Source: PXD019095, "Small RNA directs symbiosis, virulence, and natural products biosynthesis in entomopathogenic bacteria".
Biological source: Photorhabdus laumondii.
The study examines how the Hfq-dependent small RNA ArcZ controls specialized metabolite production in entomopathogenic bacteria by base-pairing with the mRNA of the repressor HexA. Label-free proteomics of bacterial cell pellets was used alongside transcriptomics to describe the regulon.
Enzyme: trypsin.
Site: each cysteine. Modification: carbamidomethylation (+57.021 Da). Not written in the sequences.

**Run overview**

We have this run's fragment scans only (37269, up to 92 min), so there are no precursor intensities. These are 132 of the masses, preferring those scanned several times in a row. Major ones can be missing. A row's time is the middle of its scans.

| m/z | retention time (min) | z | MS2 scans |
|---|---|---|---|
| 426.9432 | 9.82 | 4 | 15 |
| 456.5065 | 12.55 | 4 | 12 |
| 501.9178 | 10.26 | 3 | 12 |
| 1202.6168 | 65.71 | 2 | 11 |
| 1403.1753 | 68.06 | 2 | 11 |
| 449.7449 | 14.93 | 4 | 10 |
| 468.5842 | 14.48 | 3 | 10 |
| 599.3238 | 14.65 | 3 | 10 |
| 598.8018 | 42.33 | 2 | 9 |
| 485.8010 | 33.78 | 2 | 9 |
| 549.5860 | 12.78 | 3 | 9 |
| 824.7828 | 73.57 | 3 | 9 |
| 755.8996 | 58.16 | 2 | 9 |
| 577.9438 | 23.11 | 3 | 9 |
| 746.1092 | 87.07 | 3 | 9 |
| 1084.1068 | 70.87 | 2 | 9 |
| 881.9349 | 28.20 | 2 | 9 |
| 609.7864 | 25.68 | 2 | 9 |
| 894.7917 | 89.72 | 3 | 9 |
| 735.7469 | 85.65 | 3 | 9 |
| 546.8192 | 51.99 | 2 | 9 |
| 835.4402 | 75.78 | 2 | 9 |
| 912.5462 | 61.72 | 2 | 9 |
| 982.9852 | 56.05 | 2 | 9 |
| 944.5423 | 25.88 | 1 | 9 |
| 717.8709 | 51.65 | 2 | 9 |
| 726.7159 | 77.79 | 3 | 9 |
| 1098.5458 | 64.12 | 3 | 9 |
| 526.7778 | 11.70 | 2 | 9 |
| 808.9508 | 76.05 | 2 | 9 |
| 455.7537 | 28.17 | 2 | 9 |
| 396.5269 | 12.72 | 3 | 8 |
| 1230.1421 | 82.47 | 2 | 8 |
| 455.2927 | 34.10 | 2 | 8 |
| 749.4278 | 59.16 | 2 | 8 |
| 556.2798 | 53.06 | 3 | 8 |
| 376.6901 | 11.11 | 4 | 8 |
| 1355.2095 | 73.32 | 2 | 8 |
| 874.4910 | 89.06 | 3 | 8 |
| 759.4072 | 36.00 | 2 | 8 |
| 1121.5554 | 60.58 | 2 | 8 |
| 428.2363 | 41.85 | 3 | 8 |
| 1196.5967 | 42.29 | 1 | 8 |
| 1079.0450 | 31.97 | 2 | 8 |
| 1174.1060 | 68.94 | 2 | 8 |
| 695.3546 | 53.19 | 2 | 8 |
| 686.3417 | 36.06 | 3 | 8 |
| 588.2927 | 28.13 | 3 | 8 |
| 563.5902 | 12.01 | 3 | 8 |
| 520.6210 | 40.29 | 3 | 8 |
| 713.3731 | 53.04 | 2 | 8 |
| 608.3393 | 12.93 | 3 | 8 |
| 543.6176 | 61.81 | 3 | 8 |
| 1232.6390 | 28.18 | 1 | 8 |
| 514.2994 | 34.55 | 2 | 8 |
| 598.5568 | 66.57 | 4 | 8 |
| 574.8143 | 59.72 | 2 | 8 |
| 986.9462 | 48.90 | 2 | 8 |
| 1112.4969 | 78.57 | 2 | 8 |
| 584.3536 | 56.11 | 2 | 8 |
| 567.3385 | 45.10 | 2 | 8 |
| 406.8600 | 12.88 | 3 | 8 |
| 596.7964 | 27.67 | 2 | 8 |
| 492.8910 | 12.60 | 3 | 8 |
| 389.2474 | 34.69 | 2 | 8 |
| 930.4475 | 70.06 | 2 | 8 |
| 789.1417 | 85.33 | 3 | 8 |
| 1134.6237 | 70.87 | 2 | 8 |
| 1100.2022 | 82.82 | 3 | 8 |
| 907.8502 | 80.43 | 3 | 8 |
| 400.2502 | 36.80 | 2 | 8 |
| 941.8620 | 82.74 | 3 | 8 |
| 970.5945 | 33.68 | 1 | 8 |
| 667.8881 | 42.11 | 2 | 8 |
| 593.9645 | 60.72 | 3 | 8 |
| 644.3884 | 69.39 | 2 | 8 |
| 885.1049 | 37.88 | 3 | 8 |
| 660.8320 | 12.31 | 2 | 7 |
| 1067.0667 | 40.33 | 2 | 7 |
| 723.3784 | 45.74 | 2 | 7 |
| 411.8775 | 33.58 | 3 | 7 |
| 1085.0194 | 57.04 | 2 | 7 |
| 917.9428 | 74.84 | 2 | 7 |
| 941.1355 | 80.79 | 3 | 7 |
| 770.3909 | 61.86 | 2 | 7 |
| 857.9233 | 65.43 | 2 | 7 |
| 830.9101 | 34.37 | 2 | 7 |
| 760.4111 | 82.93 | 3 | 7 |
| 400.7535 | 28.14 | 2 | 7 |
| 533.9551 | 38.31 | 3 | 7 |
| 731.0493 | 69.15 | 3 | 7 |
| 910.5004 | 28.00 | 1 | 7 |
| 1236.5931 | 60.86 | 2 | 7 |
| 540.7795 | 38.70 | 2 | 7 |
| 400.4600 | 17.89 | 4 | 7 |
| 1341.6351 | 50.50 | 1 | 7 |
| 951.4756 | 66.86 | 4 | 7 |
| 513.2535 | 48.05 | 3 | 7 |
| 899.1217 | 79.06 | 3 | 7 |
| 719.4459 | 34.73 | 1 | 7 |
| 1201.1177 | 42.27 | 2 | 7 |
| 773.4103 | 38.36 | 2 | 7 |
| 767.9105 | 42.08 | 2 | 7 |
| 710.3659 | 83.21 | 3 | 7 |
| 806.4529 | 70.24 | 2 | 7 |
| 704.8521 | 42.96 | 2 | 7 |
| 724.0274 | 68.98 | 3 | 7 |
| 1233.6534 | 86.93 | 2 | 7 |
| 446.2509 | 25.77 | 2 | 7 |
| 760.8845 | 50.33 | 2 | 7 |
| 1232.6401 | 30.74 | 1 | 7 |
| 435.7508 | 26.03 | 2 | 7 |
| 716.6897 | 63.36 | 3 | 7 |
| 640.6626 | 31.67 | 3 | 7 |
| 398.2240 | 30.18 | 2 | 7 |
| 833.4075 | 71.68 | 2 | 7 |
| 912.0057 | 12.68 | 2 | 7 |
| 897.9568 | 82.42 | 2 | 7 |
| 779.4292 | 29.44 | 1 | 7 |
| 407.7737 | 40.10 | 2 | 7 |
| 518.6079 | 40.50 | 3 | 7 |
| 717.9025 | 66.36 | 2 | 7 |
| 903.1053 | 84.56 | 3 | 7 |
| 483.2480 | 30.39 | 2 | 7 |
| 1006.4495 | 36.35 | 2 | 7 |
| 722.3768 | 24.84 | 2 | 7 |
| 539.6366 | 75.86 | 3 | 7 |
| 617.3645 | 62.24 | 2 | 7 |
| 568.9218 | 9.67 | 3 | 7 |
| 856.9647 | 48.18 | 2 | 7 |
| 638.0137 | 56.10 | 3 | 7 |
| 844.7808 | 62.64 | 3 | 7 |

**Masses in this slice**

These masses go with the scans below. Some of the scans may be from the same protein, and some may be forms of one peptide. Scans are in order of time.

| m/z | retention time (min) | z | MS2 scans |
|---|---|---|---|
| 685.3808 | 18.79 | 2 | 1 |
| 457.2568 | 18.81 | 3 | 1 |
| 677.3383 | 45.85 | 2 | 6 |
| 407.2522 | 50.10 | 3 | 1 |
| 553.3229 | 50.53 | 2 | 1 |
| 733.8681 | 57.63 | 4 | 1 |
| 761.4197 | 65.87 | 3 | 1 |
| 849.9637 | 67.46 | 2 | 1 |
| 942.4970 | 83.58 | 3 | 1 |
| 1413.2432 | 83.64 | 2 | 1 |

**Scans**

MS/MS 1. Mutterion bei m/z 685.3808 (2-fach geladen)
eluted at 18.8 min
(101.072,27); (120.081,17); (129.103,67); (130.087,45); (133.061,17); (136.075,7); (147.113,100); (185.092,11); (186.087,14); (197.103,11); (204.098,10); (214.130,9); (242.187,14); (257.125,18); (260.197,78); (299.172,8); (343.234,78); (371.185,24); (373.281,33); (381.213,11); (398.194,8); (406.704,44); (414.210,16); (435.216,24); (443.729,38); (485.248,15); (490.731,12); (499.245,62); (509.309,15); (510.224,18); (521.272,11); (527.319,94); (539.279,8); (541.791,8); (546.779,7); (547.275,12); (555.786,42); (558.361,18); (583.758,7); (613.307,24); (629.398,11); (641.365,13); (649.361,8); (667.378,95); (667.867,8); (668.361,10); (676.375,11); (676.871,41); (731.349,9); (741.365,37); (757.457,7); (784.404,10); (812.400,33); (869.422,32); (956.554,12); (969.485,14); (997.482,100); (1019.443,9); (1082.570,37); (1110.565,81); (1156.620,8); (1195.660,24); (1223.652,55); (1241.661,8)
Top hit: GRAEAQQAGQLLK, probability 0.99
Protein: 2,3-bisphosphoglycerate-dependent phosphoglycerate mutase (gpmA, Q7N6S0)
Fragment ions:
y1	147.113
y2	260.197
y3	373.281
y5	558.361
y6	629.398
y7	757.457
y9	956.554
b2	214.130
b4	414.210
b5	485.248
b6	613.307
b7	741.365
b7^2	371.185
b8	812.400
b8^2	406.704
b9	869.422
b9^2	435.216
b10	997.482
b10^2	499.245
b11	1110.565
b11^2	555.786
b12	1223.652
y1-H2O	129.103
y1-NH3	130.087
y2-H2O	242.187
b2-NH3	197.103
b8-NH3^2	398.194
b10-NH3^2	490.731
b11-H2O^2	546.779
b11-NH3^2	547.275
a8	784.404
a10	969.485
a11	1082.570
a12	1195.660
precursor-H2O^2	676.375
precursor-NH3^2	676.871
int(GQ)	186.087
int(QQ)	257.125
int(GQL)	299.172
immonium Q	101.072

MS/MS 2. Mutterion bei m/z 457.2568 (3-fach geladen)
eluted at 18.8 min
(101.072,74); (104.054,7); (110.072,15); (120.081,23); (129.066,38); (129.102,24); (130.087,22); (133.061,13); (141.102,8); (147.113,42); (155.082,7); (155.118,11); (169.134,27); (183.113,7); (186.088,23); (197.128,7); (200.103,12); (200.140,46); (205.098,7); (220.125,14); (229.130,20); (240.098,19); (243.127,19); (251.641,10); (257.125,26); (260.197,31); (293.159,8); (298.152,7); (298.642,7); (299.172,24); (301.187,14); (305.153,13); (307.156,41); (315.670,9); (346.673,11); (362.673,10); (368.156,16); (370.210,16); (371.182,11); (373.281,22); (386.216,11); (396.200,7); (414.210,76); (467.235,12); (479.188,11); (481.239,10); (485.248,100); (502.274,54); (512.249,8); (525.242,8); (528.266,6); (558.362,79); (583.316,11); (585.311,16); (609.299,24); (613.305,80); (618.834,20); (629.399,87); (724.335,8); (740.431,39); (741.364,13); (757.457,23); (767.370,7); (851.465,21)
Same neutral mass as scan 1, at another charge and at about the same time. The peaks in common include scan 1's b7, b7^2, y1, y2, y3, y5, y6 and y7.
Top hit: GRAEAQQAGQLLK, probability 0.99
Protein: 2,3-bisphosphoglycerate-dependent phosphoglycerate mutase (gpmA, Q7N6S0)
Fragment ions:
y1	147.113
y2	260.197
y3	373.281
y5	558.362
y6	629.399
y7	757.457
b4	414.210
b5	485.248
b5^2	243.127
b6	613.305
b6^2	307.156
b7	741.364
b7^2	371.182
y1-H2O	129.102
y1-NH3	130.087
y7-NH3	740.431
b4-H2O	396.200
b5-H2O	467.235
b6-H2O^2	298.152
b6-NH3^2	298.642
b7-NH3	724.335
b7-NH3^2	362.673
a4	386.216
a6	585.311
int(AG)	129.066
int(GQ)	186.088
int(AQ)	200.103
int(QQ-CO)	229.130
int(QQ)	257.125
int(GQL)	299.172
int(AGQL)	370.210
immonium Q	101.072

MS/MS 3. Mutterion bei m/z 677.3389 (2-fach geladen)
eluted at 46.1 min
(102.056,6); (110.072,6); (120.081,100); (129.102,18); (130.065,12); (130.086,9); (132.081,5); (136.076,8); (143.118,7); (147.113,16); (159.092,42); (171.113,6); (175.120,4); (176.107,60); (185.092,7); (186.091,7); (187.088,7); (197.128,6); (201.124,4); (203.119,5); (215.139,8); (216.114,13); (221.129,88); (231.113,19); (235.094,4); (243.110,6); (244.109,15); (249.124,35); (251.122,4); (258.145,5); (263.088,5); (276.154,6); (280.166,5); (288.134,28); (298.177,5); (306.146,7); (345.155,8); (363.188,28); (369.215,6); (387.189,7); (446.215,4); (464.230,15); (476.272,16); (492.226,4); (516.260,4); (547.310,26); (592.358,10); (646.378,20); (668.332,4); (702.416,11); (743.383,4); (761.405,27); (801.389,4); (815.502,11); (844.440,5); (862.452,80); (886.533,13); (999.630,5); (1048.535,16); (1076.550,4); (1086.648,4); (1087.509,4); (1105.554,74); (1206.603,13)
Top hit: FTGWTDVALSEK, probability 0.99
Protein: 2,3-bisphosphoglycerate-dependent phosphoglycerate mutase (gpmA, Q7N6S0)
Fragment ions:
y1	147.113
y2	276.154
y3	363.188
y4	476.272
y5	547.310
y6	646.378
y7	761.405
y8	862.452
y9	1048.535
y10	1105.554
y11	1206.603
b2	249.124
b3	306.146
b4	492.226
y1-H2O	129.102
y1-NH3	130.086
y2-H2O	258.145
y8-H2O	844.440
y9-NH3^2	516.260
b2-H2O	231.113
b3-H2O	288.134
a2	221.129
a4	464.230
precursor-H2O^2	668.332
int(VA-CO)	143.118
int(VA)	171.113
int(LS)	201.124
int(GW-CO)	216.114
int(GW)	244.109
int(TGW)	345.155
int(TDVA)	387.189
immonium E	102.056
immonium F	120.081
immonium W	159.092

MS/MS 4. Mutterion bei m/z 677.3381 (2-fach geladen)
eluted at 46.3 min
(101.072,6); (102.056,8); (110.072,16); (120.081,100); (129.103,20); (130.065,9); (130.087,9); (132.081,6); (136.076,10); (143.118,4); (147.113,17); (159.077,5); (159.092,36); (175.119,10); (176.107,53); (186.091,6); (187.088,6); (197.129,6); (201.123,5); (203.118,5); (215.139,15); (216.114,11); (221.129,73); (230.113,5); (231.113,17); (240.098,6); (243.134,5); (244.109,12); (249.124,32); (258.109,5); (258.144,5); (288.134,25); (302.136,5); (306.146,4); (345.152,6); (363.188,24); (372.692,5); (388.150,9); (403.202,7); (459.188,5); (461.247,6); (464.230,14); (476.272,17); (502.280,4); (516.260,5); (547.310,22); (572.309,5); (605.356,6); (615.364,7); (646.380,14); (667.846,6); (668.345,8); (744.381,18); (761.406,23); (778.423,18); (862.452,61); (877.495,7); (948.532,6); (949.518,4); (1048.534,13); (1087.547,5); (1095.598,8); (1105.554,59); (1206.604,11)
Same precursor as scan 3 and at about the same time. Recurring here: that scan's y4, y5, y6, y7, y8, y9, y10 and y11.
Top hit: FTGWTDVALSEK, probability 0.99
Protein: 2,3-bisphosphoglycerate-dependent phosphoglycerate mutase (gpmA, Q7N6S0)
Fragment ions:
y1	147.113
y3	363.188
y4	476.272
y5	547.310
y6	646.380
y7	761.406
y8	862.452
y9	1048.534
y10	1105.554
y11	1206.604
b2	249.124
b3	306.146
y1-H2O	129.103
y1-NH3	130.087
y2-H2O	258.144
y7-NH3	744.381
y7-NH3^2	372.692
y9-NH3^2	516.260
y10-H2O	1087.547
b2-H2O	231.113
b3-H2O	288.134
a2	221.129
int(TG)	159.077
int(LS)	201.123
int(GW-CO)	216.114
int(GW)	244.109
int(TGW)	345.152
immonium E	102.056
immonium F	120.081
immonium W	159.092

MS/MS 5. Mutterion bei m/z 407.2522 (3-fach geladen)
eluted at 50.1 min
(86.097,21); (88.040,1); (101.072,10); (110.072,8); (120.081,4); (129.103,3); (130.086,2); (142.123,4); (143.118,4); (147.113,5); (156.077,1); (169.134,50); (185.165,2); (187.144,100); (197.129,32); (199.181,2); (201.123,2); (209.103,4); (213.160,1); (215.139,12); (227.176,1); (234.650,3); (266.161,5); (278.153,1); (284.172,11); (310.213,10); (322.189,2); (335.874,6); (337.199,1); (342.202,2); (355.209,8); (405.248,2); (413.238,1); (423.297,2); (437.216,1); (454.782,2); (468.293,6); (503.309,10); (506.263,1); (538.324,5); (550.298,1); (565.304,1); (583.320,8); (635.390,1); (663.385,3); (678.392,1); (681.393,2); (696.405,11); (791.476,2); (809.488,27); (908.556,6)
Top hit: TIPVLLDIAHK, probability 0.99
Protein: 6-phospho-beta-glucosidase (GPY51_01145, A0A6L9JIC7)
Fragment ions:
y1	147.113
y2	284.172
y3	355.209
y4	468.293
y4^2	234.650
y5	583.320
y6	696.405
y7	809.488
y7^2	405.248
y8	908.556
y8^2	454.782
y9^2	503.309
y9^3	335.874
b2	215.139
y1-H2O	129.103
y1-NH3	130.086
y2-H2O	266.161
y3-H2O	337.199
y5-H2O	565.304
y6-H2O	678.392
y7-H2O	791.476
b2-H2O	197.129
a2	187.144
int(VL-CO)	185.165
int(LL-CO)	199.181
int(AH)	209.103
int(VL)	213.160
int(LL)	227.176
int(IPV)	310.213
int(IAH)	322.189
int(LLD)	342.202
int(LDIA)	413.238
int(IPVL)	423.297
int(DIAH)	437.216
int(PVLLD)	538.324
immonium L/I	86.097
immonium D	88.040
immonium H	110.072

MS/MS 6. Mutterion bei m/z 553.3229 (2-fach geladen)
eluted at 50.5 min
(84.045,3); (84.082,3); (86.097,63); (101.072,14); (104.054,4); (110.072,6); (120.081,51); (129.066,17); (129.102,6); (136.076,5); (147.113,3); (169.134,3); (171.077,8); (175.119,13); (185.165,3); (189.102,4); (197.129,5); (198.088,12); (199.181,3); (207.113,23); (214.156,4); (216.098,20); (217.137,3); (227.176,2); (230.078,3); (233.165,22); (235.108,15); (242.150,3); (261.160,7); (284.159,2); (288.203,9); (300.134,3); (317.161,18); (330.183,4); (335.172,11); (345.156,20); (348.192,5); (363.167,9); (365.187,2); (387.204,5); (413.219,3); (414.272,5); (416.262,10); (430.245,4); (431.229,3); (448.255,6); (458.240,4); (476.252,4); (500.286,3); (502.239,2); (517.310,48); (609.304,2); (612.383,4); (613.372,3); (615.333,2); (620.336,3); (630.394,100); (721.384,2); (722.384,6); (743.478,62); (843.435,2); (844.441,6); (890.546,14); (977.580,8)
Top hit: GASFILTQLR, probability 0.99
Protein: 6-phospho-beta-glucosidase (GPY51_01145, A0A6L9JIC7)
Fragment ions:
y1	175.119
y2	288.203
y3	416.262
y4	517.310
y5	630.394
y6	743.478
y7	890.546
y8	977.580
b2	129.066
b3	216.098
b4	363.167
b5	476.252
y4-NH3	500.286
y5-H2O	612.383
y5-NH3	613.372
b3-H2O	198.088
b4-H2O	345.156
b5-H2O	458.240
a2	101.072
a4	335.172
a5	448.255
int(IL-CO)	199.181
int(SF-CO)	207.113
int(QL-CO)	214.156
int(IL)	227.176
int(FI-CO)	233.165
int(SF)	235.108
int(QL)	242.150
int(FI)	261.160
int(SFI-H2O)	330.183
int(SFI)	348.192
immonium Q-NH3	84.045
immonium L/I	86.097
immonium F	120.081

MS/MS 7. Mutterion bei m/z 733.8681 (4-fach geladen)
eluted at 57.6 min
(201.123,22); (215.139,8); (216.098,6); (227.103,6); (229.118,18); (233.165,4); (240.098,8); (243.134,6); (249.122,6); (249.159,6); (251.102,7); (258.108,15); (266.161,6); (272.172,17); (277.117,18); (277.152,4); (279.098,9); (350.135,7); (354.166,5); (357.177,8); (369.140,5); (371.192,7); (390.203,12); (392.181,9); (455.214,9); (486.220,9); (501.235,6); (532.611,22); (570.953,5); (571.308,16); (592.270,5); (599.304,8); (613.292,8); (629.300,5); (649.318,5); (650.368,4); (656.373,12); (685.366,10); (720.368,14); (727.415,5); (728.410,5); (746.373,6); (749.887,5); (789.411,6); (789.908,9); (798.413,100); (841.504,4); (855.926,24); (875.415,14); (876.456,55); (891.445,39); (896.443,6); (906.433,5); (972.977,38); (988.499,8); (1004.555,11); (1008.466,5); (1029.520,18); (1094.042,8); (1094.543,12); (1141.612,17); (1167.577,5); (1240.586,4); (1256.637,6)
Top hit: VEQELFELYADPELDHKPEQLSFR, probability 0.99
Protein: 6-phospho-beta-glucosidase (GPY51_01145, A0A6L9JIC7)
Fragment ions:
y5	650.368
y6^2	390.203
y7	876.456
y8	1004.555
y9	1141.612
y9^2	571.308
y10	1256.637
y11^2	685.366
y12^2	749.887
y13^2	798.413
y13^3	532.611
y14^2	855.926
y14^3	570.953
y15^2	891.445
y16^2	972.977
y17^2	1029.520
y18^2	1094.042
y19^2	1167.577
b2	229.118
b3	357.177
b4	486.220
b5	599.304
b6	746.373
b7	875.415
b8	988.499
y13-H2O^2	789.411
a2	201.123
int(EL-CO)	215.139
int(PE)	227.103
int(EQ-H2O)	240.098
int(EL)	243.134
int(FE-CO)	249.122
int(LY-CO)	249.159
int(EQ)	258.108
int(HK)	266.161
int(FE)	277.117
int(LY)	277.152
int(YAD)	350.135
int(QEL)	371.192
int(DPEL)	455.214
int(PELDH)	592.270
int(PELDHK)	720.368
y13-H2O^2 iso1	789.908
y18^2 iso1	1094.543

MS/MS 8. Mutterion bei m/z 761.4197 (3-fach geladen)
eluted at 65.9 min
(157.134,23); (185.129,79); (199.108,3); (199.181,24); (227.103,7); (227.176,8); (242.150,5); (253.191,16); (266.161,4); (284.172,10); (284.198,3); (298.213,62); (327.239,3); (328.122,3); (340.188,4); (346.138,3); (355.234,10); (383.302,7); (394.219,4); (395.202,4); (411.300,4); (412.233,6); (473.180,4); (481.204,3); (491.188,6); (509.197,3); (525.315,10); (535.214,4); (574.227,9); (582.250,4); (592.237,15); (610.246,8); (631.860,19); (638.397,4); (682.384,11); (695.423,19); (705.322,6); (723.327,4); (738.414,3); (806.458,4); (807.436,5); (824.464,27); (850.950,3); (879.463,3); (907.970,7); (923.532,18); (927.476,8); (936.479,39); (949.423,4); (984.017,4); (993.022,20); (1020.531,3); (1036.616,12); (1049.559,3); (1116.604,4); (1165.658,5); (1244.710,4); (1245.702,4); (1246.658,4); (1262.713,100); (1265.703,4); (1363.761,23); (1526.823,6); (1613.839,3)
Top hit: IAIIGGGSSYTPELVEGLIQHK, probability 0.99
Protein: 6-phospho-beta-glucosidase (GPY51_01145, A0A6L9JIC7)
Fragment ions:
y2	284.172
y3	412.233
y4	525.315
y5	638.397
y6	695.423
y7	824.464
y8	923.532
y9	1036.616
y10	1165.658
y11	1262.713
y11^2	631.860
y12	1363.761
y12^2	682.384
y13	1526.823
y14^2	807.436
y15^2	850.950
y16^2	879.463
y17^2	907.970
y18^2	936.479
y19^2	993.022
y20^2	1049.559
b2	185.129
b3	298.213
b4	411.300
b11	1020.531
y2-H2O	266.161
y3-H2O	394.219
y3-NH3	395.202
y7-H2O	806.458
y11-H2O	1244.710
y18-H2O^2	927.476
y19-H2O^2	984.017
b9-H2O	738.414
a2	157.134
a4	383.302
int(TP)	199.108
int(II-CO)	199.181
int(PE)	227.103
int(II)	227.176
int(IQ)	242.150
int(IIG)	284.198
int(PEL)	340.188
int(LIQ)	355.234
y11-H2O iso1	1245.702

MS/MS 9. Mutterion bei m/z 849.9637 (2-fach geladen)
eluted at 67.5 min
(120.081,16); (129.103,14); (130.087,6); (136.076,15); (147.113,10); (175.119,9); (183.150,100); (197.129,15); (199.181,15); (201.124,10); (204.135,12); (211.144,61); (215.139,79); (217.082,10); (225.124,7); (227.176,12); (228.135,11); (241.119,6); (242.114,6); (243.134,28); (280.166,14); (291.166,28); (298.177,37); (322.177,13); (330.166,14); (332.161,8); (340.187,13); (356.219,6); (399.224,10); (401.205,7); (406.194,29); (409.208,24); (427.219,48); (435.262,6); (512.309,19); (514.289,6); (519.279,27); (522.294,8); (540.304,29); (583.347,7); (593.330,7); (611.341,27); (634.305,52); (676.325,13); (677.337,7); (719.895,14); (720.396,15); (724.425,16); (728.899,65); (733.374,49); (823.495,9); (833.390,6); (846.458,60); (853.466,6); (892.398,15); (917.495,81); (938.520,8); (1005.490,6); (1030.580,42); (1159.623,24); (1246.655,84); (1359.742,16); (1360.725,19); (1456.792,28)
Top hit: EIPLSELALVDIDSGK, probability 0.99
Protein: 6-phospho-beta-glucosidase (GPY51_01145, A0A6L9JIC7)
Fragment ions:
y1	147.113
y2	204.135
y3	291.166
y4	406.194
y5	519.279
y6	634.305
y7	733.374
y8	846.458
y9	917.495
y10	1030.580
y11	1159.623
y12	1246.655
y13	1359.742
y14	1456.792
y14^2	728.899
b2	243.134
b3	340.187
b5	540.304
b8	853.466
y1-H2O	129.103
y1-NH3	130.087
y14-H2O^2	719.895
b2-H2O	225.124
b3-H2O	322.177
b4-H2O	435.262
b5-H2O	522.294
a2	215.139
a5	512.309
int(IP-CO)	183.150
int(LS)	201.124
int(IP)	211.144
int(SE)	217.082
int(PLS-H2O)	280.166
int(PLS)	298.177
int(LSE)	330.166
int(ALVD)	399.224
int(SELA)	401.205
int(PLSE)	427.219
int(PLSELA)	611.341
y14-H2O^2 iso1	720.396
y13 iso1	1360.725

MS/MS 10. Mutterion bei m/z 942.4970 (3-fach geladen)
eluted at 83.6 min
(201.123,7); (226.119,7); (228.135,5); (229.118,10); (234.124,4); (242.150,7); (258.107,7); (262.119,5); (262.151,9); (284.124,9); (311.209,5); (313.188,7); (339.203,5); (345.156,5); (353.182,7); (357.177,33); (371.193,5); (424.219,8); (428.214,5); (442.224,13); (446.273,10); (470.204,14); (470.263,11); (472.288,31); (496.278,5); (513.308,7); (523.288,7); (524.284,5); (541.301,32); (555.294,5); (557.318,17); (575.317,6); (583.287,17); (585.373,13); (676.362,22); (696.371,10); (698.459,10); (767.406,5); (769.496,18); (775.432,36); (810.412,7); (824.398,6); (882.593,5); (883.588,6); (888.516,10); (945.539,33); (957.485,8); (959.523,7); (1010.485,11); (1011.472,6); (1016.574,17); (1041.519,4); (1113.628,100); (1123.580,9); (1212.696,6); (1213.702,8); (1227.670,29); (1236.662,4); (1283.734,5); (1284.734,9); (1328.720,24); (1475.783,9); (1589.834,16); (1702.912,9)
Top hit: VEQLAPDAWIINFTNPAGIVTEAISR, probability 0.99
Protein: 6-phospho-beta-glucosidase (GPY51_01145, A0A6L9JIC7)
Fragment ions:
y2	262.151
y4	446.273
y5	575.317
y6	676.362
y7	775.432
y8	888.516
y9	945.539
y10	1016.574
y11	1113.628
y11^2	557.318
y12	1227.670
y13	1328.720
y14	1475.783
y15	1589.834
y16	1702.912
b2	229.118
b3	357.177
b4	470.263
b5	541.301
b10	1123.580
b11	1236.662
b5-H2O	523.288
a2	201.123
a5	513.308
int(PAG)	226.119
int(IN)	228.135
int(NF-CO)	234.124
int(QL)	242.150
int(EQ)	258.107
int(NF)	262.119
int(APD)	284.124
int(QLA)	313.188
int(PAGI)	339.203
int(EQL-H2O)	353.182
int(EQL)	371.193
int(PDAW)	470.204
int(PDAWI)	583.287
int(PDAWII)	696.371
b5-H2O iso1	524.284
Looks chimeric with: SGSPLVIGLGVGENFLASDQLALLPVTR, 3+, precursor 941.86. Ions: b5 442.224, y4 472.288, y5 585.373, y6 698.459, y7 769.496, y11 1212.696, y12 1283.734

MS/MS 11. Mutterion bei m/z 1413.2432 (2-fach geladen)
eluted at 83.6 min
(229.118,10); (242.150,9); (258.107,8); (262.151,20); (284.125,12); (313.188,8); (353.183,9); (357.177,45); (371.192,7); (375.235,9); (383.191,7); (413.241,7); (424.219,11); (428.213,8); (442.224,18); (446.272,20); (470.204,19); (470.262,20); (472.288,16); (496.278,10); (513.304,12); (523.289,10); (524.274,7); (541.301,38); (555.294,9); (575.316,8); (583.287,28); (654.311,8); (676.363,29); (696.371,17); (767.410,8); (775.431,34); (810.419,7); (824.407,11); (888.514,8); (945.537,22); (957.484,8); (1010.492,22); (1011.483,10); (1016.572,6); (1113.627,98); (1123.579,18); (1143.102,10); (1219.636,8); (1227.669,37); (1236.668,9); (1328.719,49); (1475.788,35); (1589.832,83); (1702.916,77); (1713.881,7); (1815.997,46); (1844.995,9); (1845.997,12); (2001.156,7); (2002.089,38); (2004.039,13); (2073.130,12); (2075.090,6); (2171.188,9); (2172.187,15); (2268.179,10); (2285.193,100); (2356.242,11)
The same neutral mass as scan 10, in a different charge state and at about the same time. Recurring here: that scan's y9, y10, y11, y12, y13, y14, y15 and y16.
Top hit: VEQLAPDAWIINFTNPAGIVTEAISR, probability 0.99
Protein: 6-phospho-beta-glucosidase (GPY51_01145, A0A6L9JIC7)
Fragment ions:
y2	262.151
y3	375.235
y4	446.272
y5	575.316
y6	676.363
y7	775.431
y8	888.514
y9	945.537
y10	1016.572
y11	1113.627
y12	1227.669
y13	1328.719
y14	1475.788
y15	1589.832
y16	1702.916
y17	1815.997
y18	2002.089
y19	2073.130
y21	2285.193
y21^2	1143.102
y22	2356.242
b2	229.118
b3	357.177
b4	470.262
b5	541.301
b8	824.407
b9	1010.492
b10	1123.579
b11	1236.668
y21-NH3	2268.179
b5-H2O	523.289
b5-NH3	524.274
b11-NH3	1219.636
a5	513.304
int(QL)	242.150
int(EQ)	258.107
int(APD)	284.125
int(QLA)	313.188
int(EQL-H2O)	353.183
int(EQL)	371.192
int(EQLA)	442.224
int(PDAW)	470.204
int(PDAWI)	583.287
int(PDAWII)	696.371
b9 iso1	1011.483

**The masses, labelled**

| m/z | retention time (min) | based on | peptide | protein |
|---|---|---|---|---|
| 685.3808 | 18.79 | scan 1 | GRAEAQQAGQLLK | gpmA |
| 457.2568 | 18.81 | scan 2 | GRAEAQQAGQLLK | gpmA |
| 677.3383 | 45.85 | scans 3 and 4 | FTGWTDVALSEK | gpmA |
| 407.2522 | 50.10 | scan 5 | TIPVLLDIAHK | 6-phospho-beta-glucosidase (A0A6L9JIC7) |
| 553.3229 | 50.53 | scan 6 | GASFILTQLR | 6-phospho-beta-glucosidase (A0A6L9JIC7) |
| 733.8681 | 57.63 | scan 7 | VEQELFELYADPELDHKPEQLSFR | 6-phospho-beta-glucosidase (A0A6L9JIC7) |
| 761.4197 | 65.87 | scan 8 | IAIIGGGSSYTPELVEGLIQHK | 6-phospho-beta-glucosidase (A0A6L9JIC7) |
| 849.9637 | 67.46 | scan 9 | EIPLSELALVDIDSGK | 6-phospho-beta-glucosidase (A0A6L9JIC7) |
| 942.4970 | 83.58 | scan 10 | VEQLAPDAWIINFTNPAGIVTEAISR | 6-phospho-beta-glucosidase (A0A6L9JIC7) |
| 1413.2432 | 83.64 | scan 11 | VEQLAPDAWIINFTNPAGIVTEAISR | 6-phospho-beta-glucosidase (A0A6L9JIC7) |

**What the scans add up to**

- Scans 1, 2, 3 and 4: 2 peptides of 2,3-bisphosphoglycerate-dependent phosphoglycerate mutase (gpmA, Q7N6S0). These scans cover residues 22-46 of its 250 residues.
- Scans 5, 6, 7, 8, 9, 10 and 11: 6 peptides of 6-phospho-beta-glucosidase (GPY51_01145, A0A6L9JIC7). These scans cover residues 6-27, 29-44, 80-89, 125-161 and 285-308 of its 435 residues.